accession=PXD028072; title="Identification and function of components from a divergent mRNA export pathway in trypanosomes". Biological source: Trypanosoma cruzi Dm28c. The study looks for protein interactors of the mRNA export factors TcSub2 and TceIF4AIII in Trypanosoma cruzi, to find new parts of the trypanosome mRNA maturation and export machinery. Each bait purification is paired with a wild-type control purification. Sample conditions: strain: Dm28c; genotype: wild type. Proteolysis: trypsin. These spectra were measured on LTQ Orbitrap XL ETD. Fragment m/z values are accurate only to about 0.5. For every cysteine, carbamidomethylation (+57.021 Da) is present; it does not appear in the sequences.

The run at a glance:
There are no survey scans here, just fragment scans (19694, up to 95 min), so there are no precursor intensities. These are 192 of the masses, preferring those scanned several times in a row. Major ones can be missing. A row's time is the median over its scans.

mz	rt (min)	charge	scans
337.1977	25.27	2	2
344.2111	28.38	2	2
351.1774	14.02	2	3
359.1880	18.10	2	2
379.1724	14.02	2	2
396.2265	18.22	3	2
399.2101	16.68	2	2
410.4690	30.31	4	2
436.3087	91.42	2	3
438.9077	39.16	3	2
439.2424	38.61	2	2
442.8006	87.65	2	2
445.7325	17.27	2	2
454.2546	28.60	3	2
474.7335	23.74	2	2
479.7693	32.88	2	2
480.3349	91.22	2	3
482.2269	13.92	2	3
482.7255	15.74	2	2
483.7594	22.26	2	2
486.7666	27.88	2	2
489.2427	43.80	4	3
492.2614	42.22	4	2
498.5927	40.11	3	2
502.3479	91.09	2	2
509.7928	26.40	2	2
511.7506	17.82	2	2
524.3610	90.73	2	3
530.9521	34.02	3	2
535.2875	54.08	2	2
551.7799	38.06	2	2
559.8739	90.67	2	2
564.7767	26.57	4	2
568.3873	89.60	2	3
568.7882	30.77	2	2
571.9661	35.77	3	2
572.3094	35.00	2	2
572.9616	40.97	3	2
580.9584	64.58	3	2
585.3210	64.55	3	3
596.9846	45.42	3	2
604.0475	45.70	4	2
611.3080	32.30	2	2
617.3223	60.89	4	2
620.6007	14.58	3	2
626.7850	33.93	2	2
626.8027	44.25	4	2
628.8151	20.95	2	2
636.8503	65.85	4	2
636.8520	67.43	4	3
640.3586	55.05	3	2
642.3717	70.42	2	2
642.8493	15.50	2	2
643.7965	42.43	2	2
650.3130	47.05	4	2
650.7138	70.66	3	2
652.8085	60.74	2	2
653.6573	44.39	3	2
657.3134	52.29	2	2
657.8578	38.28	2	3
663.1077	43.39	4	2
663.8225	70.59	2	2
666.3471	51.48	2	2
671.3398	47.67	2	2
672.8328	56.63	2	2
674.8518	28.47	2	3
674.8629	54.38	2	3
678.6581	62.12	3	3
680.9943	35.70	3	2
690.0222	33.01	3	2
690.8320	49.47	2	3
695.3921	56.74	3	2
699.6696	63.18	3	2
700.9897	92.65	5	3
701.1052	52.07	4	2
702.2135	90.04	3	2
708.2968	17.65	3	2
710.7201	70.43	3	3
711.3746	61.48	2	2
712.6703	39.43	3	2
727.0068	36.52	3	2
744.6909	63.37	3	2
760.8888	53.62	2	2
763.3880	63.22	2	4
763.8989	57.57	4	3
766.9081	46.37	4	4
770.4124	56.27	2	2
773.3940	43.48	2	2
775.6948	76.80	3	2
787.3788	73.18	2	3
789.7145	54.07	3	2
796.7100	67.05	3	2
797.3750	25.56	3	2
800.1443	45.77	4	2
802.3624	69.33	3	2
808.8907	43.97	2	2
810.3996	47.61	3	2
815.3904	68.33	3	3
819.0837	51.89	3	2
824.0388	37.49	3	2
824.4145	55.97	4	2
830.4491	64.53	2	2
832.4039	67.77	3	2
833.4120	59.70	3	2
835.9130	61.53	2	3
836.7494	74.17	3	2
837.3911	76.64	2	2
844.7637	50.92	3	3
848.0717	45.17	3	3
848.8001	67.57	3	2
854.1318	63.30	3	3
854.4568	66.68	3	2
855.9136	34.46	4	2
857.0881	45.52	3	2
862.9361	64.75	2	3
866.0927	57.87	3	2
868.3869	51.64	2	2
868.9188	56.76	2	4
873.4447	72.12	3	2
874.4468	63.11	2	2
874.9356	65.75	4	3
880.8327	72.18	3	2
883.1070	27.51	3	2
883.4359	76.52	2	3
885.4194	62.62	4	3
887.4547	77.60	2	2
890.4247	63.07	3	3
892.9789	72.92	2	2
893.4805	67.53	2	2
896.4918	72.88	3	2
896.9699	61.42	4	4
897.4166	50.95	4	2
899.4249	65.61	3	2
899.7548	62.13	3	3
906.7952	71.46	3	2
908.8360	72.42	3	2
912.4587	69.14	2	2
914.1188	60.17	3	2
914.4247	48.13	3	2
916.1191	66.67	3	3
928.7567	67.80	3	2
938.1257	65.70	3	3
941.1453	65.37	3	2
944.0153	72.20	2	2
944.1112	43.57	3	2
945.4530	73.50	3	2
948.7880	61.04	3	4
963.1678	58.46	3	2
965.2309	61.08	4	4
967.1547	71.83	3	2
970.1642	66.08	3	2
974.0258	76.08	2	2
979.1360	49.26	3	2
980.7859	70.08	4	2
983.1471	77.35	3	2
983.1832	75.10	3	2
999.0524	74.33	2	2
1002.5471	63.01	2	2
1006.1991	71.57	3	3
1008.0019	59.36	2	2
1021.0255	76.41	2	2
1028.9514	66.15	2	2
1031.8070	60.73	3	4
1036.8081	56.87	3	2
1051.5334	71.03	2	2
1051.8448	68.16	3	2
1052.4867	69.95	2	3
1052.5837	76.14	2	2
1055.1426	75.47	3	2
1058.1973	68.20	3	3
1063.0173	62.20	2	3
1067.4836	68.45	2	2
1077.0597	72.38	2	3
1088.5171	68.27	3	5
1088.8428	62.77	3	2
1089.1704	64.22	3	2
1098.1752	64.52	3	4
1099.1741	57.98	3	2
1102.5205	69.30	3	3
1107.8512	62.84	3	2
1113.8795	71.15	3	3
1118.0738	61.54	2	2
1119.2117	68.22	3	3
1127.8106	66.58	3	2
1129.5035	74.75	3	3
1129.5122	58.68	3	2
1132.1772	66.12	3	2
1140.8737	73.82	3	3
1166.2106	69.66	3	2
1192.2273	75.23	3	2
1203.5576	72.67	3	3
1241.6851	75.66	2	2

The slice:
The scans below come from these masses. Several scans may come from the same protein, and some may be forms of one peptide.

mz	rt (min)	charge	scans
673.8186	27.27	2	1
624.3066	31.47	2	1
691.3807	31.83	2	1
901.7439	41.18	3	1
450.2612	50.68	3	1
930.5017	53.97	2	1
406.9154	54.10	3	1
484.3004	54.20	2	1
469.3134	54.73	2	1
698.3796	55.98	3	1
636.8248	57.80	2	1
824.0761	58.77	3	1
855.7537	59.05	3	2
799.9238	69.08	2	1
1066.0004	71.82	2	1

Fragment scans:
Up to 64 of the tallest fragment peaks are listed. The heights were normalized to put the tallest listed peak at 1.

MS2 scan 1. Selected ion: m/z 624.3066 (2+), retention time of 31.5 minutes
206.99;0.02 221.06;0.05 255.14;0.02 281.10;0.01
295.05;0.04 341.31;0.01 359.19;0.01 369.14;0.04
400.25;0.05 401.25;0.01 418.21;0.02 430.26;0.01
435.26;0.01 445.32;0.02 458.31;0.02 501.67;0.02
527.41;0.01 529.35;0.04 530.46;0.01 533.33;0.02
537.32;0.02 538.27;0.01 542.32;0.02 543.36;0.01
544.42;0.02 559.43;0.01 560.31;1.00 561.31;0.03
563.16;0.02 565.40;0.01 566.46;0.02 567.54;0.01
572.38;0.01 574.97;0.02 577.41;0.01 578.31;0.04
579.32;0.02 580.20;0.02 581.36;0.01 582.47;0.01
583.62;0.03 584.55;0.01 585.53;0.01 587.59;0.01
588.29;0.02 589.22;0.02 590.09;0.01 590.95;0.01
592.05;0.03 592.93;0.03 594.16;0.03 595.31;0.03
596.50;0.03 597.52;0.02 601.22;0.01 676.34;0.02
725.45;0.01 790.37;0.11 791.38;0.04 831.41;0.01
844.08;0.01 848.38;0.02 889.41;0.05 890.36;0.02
First choice: SSALVNM[+15.9949]EPAGR 0.90
Source protein: SAM domain-containing protein (TCDM_00291, V5C230)
Assignments: 790.37 = y7, 889.41 = y8, 400.25 = y4, 529.35 = y5, 791.38 = y7 13C, 890.36 = y8 13C, 530.46 = y5 13C, 401.25 = y4 13C

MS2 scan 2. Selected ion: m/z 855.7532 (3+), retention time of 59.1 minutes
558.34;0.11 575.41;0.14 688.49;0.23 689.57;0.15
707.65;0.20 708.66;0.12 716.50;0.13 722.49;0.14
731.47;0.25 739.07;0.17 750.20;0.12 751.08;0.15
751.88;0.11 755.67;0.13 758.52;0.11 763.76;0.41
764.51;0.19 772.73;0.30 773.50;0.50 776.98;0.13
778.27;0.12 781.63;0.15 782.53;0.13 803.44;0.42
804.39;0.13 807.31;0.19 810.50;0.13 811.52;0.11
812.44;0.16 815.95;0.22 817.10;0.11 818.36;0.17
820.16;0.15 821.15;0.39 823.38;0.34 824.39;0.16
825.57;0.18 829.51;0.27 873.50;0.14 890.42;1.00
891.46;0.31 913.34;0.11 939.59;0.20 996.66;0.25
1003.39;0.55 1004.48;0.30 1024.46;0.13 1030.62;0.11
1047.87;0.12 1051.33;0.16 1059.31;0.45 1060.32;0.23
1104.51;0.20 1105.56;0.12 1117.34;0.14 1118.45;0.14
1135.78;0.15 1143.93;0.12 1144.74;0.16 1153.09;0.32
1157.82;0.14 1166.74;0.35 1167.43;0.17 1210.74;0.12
First choice: IFSDEQHFIENTTLSDIQNVSK 0.99
Source protein: SAM domain-containing protein (TCDM_00291, V5C230)
Assignments: 890.42 = y8, 1003.39 = y9, 803.44 = y7, 1166.74 = b20++, 1153.09 = y20++, 891.46 = y8 13C, 731.47 = b12++, 688.49 = y6, 1104.51 = y10, 939.59 = b16++, 781.63 = y14++, 575.41 = y5, 1117.34 = b19++ or b9, 804.39 = y7 13C, 1105.56 = y10 13C

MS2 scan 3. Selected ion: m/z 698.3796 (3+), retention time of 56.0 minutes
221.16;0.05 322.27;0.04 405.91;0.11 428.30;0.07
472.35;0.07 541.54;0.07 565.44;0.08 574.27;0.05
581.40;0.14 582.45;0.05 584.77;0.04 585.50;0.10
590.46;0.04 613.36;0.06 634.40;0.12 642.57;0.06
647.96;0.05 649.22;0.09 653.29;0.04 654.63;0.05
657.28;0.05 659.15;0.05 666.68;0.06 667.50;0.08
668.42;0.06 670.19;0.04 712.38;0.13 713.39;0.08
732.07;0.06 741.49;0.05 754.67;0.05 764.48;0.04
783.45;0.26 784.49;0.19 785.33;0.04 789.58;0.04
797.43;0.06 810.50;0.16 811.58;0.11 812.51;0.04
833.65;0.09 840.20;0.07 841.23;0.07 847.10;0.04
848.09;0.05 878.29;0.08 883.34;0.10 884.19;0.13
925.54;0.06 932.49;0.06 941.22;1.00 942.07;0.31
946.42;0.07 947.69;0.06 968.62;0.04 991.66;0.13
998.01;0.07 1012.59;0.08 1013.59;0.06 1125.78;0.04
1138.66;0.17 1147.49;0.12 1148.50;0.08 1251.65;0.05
First choice: VLDSTDTHVISDPQIALLR 0.99
Source protein: SAM domain-containing protein (TCDM_00291, V5C230)
Assignments: 941.22 = y17++, 810.50 = y7, 405.91 = y7++, 883.34 = y16++, 585.50 = y5, 1012.59 = y9, 840.20 = y15++, 472.35 = y4, 642.57 = b12++, 925.54 = y8, 732.07 = y13++, 1125.78 = y10, 789.58 = y14++, 584.77 = b11++, 968.62 = b9, 847.10 = b16++

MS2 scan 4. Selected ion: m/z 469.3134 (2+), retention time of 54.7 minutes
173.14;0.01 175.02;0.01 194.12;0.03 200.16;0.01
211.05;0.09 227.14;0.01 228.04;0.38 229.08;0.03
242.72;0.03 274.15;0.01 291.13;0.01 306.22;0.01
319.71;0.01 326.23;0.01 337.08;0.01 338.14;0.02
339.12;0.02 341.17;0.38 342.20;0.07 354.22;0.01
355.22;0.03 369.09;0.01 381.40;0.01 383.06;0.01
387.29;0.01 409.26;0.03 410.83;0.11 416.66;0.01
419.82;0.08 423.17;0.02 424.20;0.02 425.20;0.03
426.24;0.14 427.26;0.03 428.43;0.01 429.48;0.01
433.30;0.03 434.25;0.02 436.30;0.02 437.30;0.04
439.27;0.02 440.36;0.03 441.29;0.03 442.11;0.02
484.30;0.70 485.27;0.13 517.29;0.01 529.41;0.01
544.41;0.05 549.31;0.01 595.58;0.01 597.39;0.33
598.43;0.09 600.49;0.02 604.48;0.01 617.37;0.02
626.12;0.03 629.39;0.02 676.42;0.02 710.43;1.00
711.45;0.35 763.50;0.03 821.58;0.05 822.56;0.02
First choice: VQLIPLVR 0.99
Source protein: SAM domain-containing protein (TCDM_00291, V5C230)
Assignments: 710.43 = y6, 484.30 = y4, 228.04 = b2, 341.17 = b3, 711.45 = y6 13C, 597.39 = y5, 426.24 = a4, 485.27 = y4 13C, 211.05 = b2-NH3, 598.43 = y5 13C, 419.82 = y7++, 821.58 = y7-NH3, 437.30 = b4-NH3, 763.50 = b7, 242.72 = y4++, 436.30 = b4-H2O, 822.56 = y7-NH3 13C

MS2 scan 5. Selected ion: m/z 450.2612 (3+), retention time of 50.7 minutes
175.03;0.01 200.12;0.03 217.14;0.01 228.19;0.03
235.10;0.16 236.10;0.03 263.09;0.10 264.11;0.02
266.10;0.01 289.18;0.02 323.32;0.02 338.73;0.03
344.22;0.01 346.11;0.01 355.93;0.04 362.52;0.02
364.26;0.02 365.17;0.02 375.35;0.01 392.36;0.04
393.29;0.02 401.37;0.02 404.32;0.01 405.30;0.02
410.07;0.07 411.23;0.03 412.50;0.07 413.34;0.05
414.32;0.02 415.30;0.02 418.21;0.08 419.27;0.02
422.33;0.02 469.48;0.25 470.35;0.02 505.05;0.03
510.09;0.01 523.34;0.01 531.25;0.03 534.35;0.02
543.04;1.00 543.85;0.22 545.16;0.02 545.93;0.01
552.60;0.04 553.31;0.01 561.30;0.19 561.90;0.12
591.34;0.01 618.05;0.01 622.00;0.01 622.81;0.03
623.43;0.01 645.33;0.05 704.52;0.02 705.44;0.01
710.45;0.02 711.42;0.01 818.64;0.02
First choice: NLIHLINIENR 0.99
Source protein: SAM domain-containing protein (TCDM_00291, V5C230)
Assignments: 561.30 = y9++, 418.21 = y3, 645.33 = y5, 200.12 = a2, 531.25 = y4, 228.19 = b2, 505.05 = y8++, 289.18 = y2, 419.27 = y3 13C

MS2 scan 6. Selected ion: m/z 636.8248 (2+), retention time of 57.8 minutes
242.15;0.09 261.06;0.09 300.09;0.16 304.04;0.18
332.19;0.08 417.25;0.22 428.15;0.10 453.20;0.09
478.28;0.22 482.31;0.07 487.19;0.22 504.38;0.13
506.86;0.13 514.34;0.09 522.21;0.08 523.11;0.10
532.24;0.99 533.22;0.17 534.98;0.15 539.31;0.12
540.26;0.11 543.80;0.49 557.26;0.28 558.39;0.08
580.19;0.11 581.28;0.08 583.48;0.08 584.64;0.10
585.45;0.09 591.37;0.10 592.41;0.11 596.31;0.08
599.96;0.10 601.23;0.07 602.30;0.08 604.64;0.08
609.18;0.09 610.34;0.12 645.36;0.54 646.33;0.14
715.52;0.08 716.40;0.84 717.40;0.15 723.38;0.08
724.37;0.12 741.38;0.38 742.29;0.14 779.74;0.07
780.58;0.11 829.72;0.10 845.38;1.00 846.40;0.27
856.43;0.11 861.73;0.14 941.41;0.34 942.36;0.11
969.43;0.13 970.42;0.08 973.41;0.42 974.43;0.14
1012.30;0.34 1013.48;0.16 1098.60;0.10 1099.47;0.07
First choice: DALQEALDIER 0.99
Source protein: SAM domain-containing protein (TCDM_00291, V5C230)
Assignments: 845.38 = y7, 532.24 = y4, 716.40 = y6, 645.36 = y5, 543.80 = y9++, 973.41 = y8, 741.38 = b7, 557.26 = b5, 846.40 = y7 13C, 487.19 = y8++, 417.25 = y3, 304.04 = y2, 533.22 = y4 13C, 300.09 = b3, 717.40 = y6 13C, 646.33 = y5 13C, 742.29 = b7 13C, 974.43 = y8 13C, 969.43 = b9, 724.37 = b7-NH3, 539.31 = b5-H2O, 610.34 = b6-H2O, 856.43 = b8, 1098.60 = b10, 428.15 = b4, 970.42 = b9 13C, 558.39 = b5 13C, 723.38 = b7-H2O, 1099.47 = b10 13C

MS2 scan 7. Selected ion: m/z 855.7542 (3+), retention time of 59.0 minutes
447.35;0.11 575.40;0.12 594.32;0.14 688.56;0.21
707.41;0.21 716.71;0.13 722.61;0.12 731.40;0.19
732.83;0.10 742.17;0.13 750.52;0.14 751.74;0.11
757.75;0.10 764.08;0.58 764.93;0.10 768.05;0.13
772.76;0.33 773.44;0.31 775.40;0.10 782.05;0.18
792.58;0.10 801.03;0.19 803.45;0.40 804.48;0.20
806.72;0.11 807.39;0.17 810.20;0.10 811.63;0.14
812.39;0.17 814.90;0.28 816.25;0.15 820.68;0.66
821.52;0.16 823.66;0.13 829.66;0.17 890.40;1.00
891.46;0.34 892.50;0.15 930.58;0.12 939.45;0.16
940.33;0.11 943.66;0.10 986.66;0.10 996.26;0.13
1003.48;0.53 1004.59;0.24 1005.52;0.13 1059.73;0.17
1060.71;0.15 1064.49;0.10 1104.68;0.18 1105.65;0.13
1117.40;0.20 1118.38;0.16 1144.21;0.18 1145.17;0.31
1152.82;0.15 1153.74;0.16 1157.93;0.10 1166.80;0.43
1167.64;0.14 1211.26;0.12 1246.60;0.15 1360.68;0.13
Same precursor as scan 2 and at about the same time. Shared peaks include that scan's b16++, b20++, y5, y6, y7, y8, y9 and y10.
First choice: IFSDEQHFIENTTLSDIQNVSK 0.99
Source protein: SAM domain-containing protein (TCDM_00291, V5C230)
Assignments: 890.40 = y8, 1003.48 = y9, 1166.80 = b20++, 803.45 = y7, 891.46 = y8 13C, 688.56 = y6, 804.48 = y7 13C, 1117.40 = b19++ or b9, 731.40 = b12++, 1104.68 = y10, 939.45 = b16++, 1246.60 = b10, 1105.65 = y10 13C, 1360.68 = b11, 996.26 = b17++, 930.58 = b16-H2O++, 575.40 = y5, 447.35 = y4

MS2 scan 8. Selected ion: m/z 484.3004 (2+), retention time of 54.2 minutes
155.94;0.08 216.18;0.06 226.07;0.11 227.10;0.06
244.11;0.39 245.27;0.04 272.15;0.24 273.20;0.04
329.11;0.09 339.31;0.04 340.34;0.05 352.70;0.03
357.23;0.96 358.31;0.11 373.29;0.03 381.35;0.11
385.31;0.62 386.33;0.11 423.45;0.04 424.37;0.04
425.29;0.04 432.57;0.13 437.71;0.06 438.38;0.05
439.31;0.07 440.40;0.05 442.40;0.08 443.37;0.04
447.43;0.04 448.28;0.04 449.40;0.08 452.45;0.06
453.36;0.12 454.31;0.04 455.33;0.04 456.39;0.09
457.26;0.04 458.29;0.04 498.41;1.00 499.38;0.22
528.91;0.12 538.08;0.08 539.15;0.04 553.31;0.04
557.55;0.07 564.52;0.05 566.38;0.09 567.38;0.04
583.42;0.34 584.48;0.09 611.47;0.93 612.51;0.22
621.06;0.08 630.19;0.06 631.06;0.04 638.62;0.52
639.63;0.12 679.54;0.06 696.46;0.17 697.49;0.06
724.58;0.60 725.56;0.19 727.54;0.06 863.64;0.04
First choice: NELLLLPR 0.99
Source protein: SAM domain-containing protein (TCDM_00291, V5C230)
Assignments: 498.41 = y4, 357.23 = b3, 611.47 = y5, 385.31 = y3, 724.58 = y6, 244.11 = b2, 583.42 = b5, 272.15 = y2, 499.38 = y4 13C, 612.51 = y5 13C, 725.56 = y6 13C, 696.46 = b6, 453.36 = b4-NH3, 358.31 = b3 13C, 226.07 = b2-H2O, 386.33 = y3 13C, 329.11 = a3, 584.48 = b5 13C, 566.38 = b5-NH3, 697.49 = b6 13C, 679.54 = b6-NH3, 216.18 = a2, 340.34 = b3-NH3, 339.31 = b3-H2O, 454.31 = b4-NH3 13C

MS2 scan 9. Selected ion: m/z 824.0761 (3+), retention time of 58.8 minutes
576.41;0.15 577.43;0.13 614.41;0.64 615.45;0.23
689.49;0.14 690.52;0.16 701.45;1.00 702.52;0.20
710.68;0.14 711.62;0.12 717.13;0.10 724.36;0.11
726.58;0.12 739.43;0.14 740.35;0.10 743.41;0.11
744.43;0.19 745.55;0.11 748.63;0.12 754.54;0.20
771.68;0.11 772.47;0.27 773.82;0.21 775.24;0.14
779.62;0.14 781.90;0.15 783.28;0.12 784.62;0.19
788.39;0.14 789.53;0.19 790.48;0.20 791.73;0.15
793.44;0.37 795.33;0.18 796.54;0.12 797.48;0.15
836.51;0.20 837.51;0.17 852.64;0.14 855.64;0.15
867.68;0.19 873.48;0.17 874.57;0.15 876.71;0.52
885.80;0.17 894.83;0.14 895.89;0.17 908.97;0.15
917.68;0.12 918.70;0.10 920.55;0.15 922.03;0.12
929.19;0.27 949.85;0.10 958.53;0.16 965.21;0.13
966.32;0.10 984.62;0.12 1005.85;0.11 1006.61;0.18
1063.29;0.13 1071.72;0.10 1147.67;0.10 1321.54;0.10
First choice: LNTITSMLTSNEYETASPTIQR 0.90
Source protein: SAM domain-containing protein (TCDM_00291, V5C230)
Assignments: 701.45 = y6, 614.41 = y5, 876.71 = b16-H2O++, 929.19 = b17++, 772.47 = y7, 615.45 = y5 13C, 702.52 = y6 13C, 744.43 = b7-NH3, 885.80 = b16++, 873.48 = y8, 958.53 = b9-NH3, 855.64 = y15++, 748.63 = y13++, 745.55 = b7-NH3 13C, 743.41 = b7-H2O, 1071.72 = y19++

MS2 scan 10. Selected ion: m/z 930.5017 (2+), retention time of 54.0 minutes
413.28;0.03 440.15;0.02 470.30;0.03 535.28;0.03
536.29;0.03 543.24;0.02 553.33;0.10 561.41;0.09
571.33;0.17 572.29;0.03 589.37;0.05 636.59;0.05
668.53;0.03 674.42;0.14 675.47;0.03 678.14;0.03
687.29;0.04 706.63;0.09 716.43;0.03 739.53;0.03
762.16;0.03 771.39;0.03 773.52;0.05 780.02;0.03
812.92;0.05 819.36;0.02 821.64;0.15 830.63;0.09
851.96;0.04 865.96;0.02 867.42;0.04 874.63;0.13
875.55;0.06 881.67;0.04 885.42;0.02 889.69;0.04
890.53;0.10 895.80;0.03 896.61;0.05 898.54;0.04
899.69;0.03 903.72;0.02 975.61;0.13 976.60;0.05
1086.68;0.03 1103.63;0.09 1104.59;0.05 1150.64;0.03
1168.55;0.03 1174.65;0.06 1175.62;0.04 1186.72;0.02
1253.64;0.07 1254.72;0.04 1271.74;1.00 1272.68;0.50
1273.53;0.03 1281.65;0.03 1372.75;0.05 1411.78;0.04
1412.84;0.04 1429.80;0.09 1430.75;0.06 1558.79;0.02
First choice: SLTEGTPAQTTVLSEVVK 0.99
Source protein: SAM domain-containing protein (TCDM_00291, V5C230)
Assignments: 1271.74 = y12, 1272.68 = y12 13C, 571.33 = b6-H2O, 821.64 = y16-H2O++, 674.42 = y6, 975.61 = y9, 874.63 = y8, 830.63 = y16++, 1103.63 = y10, 561.41 = y5, 706.63 = y14-H2O++, 1429.80 = y14, 1253.64 = y12-H2O, 1174.65 = y11, 1430.75 = y14 13C, 875.55 = y8 13C, 773.52 = y7, 1372.75 = y13, 976.60 = y9 13C, 1104.59 = y10 13C, 589.37 = b6, 1411.78 = y14-H2O, 867.42 = b9-H2O, 1175.62 = y11 13C, 675.47 = y6 13C, 1168.55 = b12-H2O, 413.28 = b4-H2O, 780.02 = y15++, 470.30 = b5-H2O, 1281.65 = b13-H2O, 1086.68 = y10-NH3, 1186.72 = b12, 885.42 = b9, 1558.79 = y15

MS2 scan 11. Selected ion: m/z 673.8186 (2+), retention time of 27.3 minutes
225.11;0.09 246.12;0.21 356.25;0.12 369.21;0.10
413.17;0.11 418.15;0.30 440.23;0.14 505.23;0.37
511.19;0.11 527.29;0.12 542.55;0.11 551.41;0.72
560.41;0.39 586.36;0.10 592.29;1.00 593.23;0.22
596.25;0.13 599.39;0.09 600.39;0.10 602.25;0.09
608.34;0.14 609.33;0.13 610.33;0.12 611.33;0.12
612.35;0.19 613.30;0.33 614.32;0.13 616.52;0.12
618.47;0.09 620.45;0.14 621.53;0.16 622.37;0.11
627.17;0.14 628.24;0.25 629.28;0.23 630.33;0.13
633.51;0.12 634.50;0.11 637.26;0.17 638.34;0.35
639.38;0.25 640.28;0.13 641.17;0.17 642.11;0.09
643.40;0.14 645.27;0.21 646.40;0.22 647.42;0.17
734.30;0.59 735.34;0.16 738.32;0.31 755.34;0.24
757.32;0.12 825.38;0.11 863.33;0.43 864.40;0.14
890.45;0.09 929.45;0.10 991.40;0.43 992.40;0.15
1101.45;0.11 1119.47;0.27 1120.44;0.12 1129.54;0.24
First choice: NIQQEAASSGDAR 0.99
Source protein: SAM domain-containing protein (TCDM_00291, V5C230)
Assignments: 592.29 = y6, 734.30 = y8, 863.33 = y9, 991.40 = y10, 560.41 = y11++, 505.23 = y5, 613.30 = b5, 738.32 = b7-NH3, 418.15 = y4, 1119.47 = y11, 755.34 = b7, 593.23 = y6 13C, 246.12 = y2, 645.27 = y7-H2O, 735.34 = y8 13C, 992.40 = y10 13C, 864.40 = y9 13C, 614.32 = b5 13C, 596.25 = b5-NH3, 1120.44 = y11 13C, 356.25 = b3, 825.38 = b8-NH3, 1101.45 = b11, 929.45 = b9

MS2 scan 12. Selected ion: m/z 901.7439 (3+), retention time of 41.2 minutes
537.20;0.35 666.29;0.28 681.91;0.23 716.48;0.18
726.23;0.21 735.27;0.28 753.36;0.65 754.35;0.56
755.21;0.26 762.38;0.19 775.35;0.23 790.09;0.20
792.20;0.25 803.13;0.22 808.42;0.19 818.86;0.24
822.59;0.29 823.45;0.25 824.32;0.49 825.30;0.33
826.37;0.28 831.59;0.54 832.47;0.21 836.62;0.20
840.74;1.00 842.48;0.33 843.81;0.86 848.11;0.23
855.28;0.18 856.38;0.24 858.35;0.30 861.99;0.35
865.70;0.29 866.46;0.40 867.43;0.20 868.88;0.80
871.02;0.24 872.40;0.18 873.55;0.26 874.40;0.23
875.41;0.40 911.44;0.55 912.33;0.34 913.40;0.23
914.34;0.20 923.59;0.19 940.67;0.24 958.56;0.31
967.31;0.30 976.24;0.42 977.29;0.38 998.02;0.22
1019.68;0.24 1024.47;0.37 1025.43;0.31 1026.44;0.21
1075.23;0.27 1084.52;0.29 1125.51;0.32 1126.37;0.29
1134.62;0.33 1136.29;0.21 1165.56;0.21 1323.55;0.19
First choice: ELRDQETYESAGAQTLSASETCTR 0.90
Source protein: SAM domain-containing protein (TCDM_00291, V5C230)
Assignments: 840.74 = b15++, 753.36 = y6, 911.44 = y8, 824.32 = y7, 976.24 = b18++, 1024.47 = y9, 537.20 = y4, 912.33 = y8 13C, 825.30 = y7 13C, 1134.62 = b21++, 1125.51 = y10, 1025.43 = y9 13C, 1126.37 = y10 13C, 735.27 = y6-H2O, 666.29 = y5, 1019.68 = b19++, 940.67 = b17++, 790.09 = b14++, 872.40 = b7

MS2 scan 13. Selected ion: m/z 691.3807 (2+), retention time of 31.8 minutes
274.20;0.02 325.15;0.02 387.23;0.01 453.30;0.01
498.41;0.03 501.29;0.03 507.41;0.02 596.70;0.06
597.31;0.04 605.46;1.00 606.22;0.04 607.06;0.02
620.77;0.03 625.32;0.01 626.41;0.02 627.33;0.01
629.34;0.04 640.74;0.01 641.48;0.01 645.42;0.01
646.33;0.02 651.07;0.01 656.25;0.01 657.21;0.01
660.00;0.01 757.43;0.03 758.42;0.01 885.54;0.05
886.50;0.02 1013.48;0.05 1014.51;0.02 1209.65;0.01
First choice: TAPVQQQQNIVR 0.99
Source protein: SAM domain-containing protein (TCDM_00291, V5C230)
Assignments: 605.46 = y10++, 885.54 = y7, 1013.48 = y8, 597.31 = a6, 629.34 = y5, 757.43 = y6, 501.29 = y4, 1014.51 = y8 13C, 507.41 = y8++, 886.50 = y7 13C, 274.20 = y2, 625.32 = b6, 387.23 = y3, 758.42 = y6 13C

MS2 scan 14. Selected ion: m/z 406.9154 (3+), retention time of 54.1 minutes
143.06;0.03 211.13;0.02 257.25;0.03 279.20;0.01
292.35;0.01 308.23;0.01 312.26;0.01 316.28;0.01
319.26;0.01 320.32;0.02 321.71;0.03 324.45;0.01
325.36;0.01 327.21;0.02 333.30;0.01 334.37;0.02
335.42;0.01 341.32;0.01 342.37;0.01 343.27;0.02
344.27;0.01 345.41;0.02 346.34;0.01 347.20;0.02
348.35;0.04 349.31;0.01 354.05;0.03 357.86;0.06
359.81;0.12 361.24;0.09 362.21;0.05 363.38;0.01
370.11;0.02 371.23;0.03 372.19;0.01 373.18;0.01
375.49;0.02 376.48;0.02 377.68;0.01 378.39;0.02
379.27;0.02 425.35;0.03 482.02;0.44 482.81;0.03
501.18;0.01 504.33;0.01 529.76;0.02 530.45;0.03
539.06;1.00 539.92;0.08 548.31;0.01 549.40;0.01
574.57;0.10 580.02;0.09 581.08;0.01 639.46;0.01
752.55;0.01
First choice: AANPLLTILHR 0.99
Source protein: SAM domain-containing protein (TCDM_00291, V5C230)
Assignments: 539.06 = y9++, 482.02 = y8++, 359.81 = y9+++, 574.57 = y10++, 143.06 = b2, 321.71 = y8+++, 354.05 = b4, 257.25 = b3, 425.35 = y3, 320.32 = y5++

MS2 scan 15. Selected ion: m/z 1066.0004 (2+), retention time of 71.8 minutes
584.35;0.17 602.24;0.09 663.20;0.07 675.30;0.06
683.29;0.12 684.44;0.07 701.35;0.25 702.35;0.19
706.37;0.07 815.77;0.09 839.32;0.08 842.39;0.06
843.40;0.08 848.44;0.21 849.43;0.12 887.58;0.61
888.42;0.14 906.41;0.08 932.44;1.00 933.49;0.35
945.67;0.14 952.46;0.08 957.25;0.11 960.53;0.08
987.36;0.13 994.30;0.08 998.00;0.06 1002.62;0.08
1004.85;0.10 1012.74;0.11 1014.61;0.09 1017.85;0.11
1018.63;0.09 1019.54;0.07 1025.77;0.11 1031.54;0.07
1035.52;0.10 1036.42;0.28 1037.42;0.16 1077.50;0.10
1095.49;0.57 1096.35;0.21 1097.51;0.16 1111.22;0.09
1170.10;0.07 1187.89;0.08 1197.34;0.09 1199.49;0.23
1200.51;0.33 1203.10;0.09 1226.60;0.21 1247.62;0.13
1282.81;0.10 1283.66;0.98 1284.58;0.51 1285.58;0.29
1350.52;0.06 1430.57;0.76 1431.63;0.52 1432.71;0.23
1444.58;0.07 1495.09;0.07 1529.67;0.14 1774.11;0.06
First choice: ELDPFVFGMYPETEELSK 0.99
Source protein: Large ribosomal subunit protein uL4m (TCDM_00730, V5BRW7)
Assignments: 932.44 = y8, 1283.66 = y11, 1430.57 = y12, 887.58 = y15++, 1095.49 = y9, 1431.63 = y12 13C, 1284.58 = y11 13C, 933.49 = y8 13C, 1036.42 = b9, 701.35 = b6, 1199.49 = b10, 848.44 = b7, 1096.35 = y9 13C, 1226.60 = y10, 584.35 = b5-H2O, 1037.42 = b9 13C, 1529.67 = y13, 849.43 = b7 13C, 683.29 = b6-H2O, 1077.50 = y9-H2O, 602.24 = b5, 706.37 = y6

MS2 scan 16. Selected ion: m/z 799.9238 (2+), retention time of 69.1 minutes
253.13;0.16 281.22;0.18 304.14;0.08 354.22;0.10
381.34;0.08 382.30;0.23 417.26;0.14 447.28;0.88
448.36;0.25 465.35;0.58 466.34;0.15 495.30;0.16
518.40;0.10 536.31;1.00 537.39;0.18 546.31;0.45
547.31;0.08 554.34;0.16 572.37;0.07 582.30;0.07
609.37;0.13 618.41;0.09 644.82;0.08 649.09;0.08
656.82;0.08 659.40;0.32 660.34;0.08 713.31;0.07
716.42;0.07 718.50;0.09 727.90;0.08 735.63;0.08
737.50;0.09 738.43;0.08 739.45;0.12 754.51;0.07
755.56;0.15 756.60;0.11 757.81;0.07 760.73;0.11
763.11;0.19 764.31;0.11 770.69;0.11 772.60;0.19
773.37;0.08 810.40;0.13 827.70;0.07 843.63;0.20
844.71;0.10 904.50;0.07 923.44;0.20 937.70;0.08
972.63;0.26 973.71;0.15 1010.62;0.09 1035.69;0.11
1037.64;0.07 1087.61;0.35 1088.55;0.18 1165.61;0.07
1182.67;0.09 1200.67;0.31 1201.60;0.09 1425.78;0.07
First choice: QGNVLDEALLELER 0.99
Source protein: SAM domain-containing protein (TCDM_00291, V5C230)
Assignments: 546.31 = y4, 1087.61 = y9, 659.40 = y5, 1200.67 = y10, 972.63 = y8, 382.30 = b4-NH3, 843.63 = y7, 923.44 = b9-NH3, 772.60 = y6, 1088.55 = y9 13C, 495.30 = b5-NH3, 755.56 = y6-NH3, 973.71 = y8 13C, 417.26 = y3, 810.40 = b8-NH3, 609.37 = b6-H2O, 739.45 = b7-NH3, 844.71 = y7 13C, 1201.60 = y10 13C, 1182.67 = b11, 304.14 = y2, 660.34 = y5 13C, 381.34 = b4-H2O, 547.31 = y4 13C, 1165.61 = b11-NH3, 754.51 = y6-H2O

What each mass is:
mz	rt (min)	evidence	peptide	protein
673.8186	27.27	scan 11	NIQQEAASSGDAR	SAM domain-containing protein (V5C230)
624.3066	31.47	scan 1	SSALVNM[+15.9949]EPAGR	SAM domain-containing protein (V5C230)
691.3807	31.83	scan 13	TAPVQQQQNIVR	SAM domain-containing protein (V5C230)
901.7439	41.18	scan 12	ELRDQETYESAGAQTLSASETCTR	SAM domain-containing protein (V5C230)
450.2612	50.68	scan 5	NLIHLINIENR	SAM domain-containing protein (V5C230)
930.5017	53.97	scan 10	SLTEGTPAQTTVLSEVVK	SAM domain-containing protein (V5C230)
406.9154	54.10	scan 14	AANPLLTILHR	SAM domain-containing protein (V5C230)
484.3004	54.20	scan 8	NELLLLPR	SAM domain-containing protein (V5C230)
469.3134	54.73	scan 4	VQLIPLVR	SAM domain-containing protein (V5C230)
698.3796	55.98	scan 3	VLDSTDTHVISDPQIALLR	SAM domain-containing protein (V5C230)
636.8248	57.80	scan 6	DALQEALDIER	SAM domain-containing protein (V5C230)
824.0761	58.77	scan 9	LNTITSMLTSNEYETASPTIQR	SAM domain-containing protein (V5C230)
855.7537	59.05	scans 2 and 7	IFSDEQHFIENTTLSDIQNVSK	SAM domain-containing protein (V5C230)
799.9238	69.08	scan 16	QGNVLDEALLELER	SAM domain-containing protein (V5C230)
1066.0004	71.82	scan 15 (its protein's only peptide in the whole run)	ELDPFVFGMYPETEELSK	Large ribosomal subunit protein uL4m (V5BRW7) (rests on one peptide)

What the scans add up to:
- Scans 1, 2, 3, 4, 5, 6, 7, 8, 9, 10, 11, 12, 13, 14 and 16: 14 peptides of SAM domain-containing protein (TCDM_00291, V5C230). These scans cover residues 107-130, 144-165, 191-198, 239-257, 336-347, 360-372, 541-554, 579-589, 734-745, 764-774, 1238-1245, 1250-1271, 1360-1377 and 1473-1483 of its 1589 residues.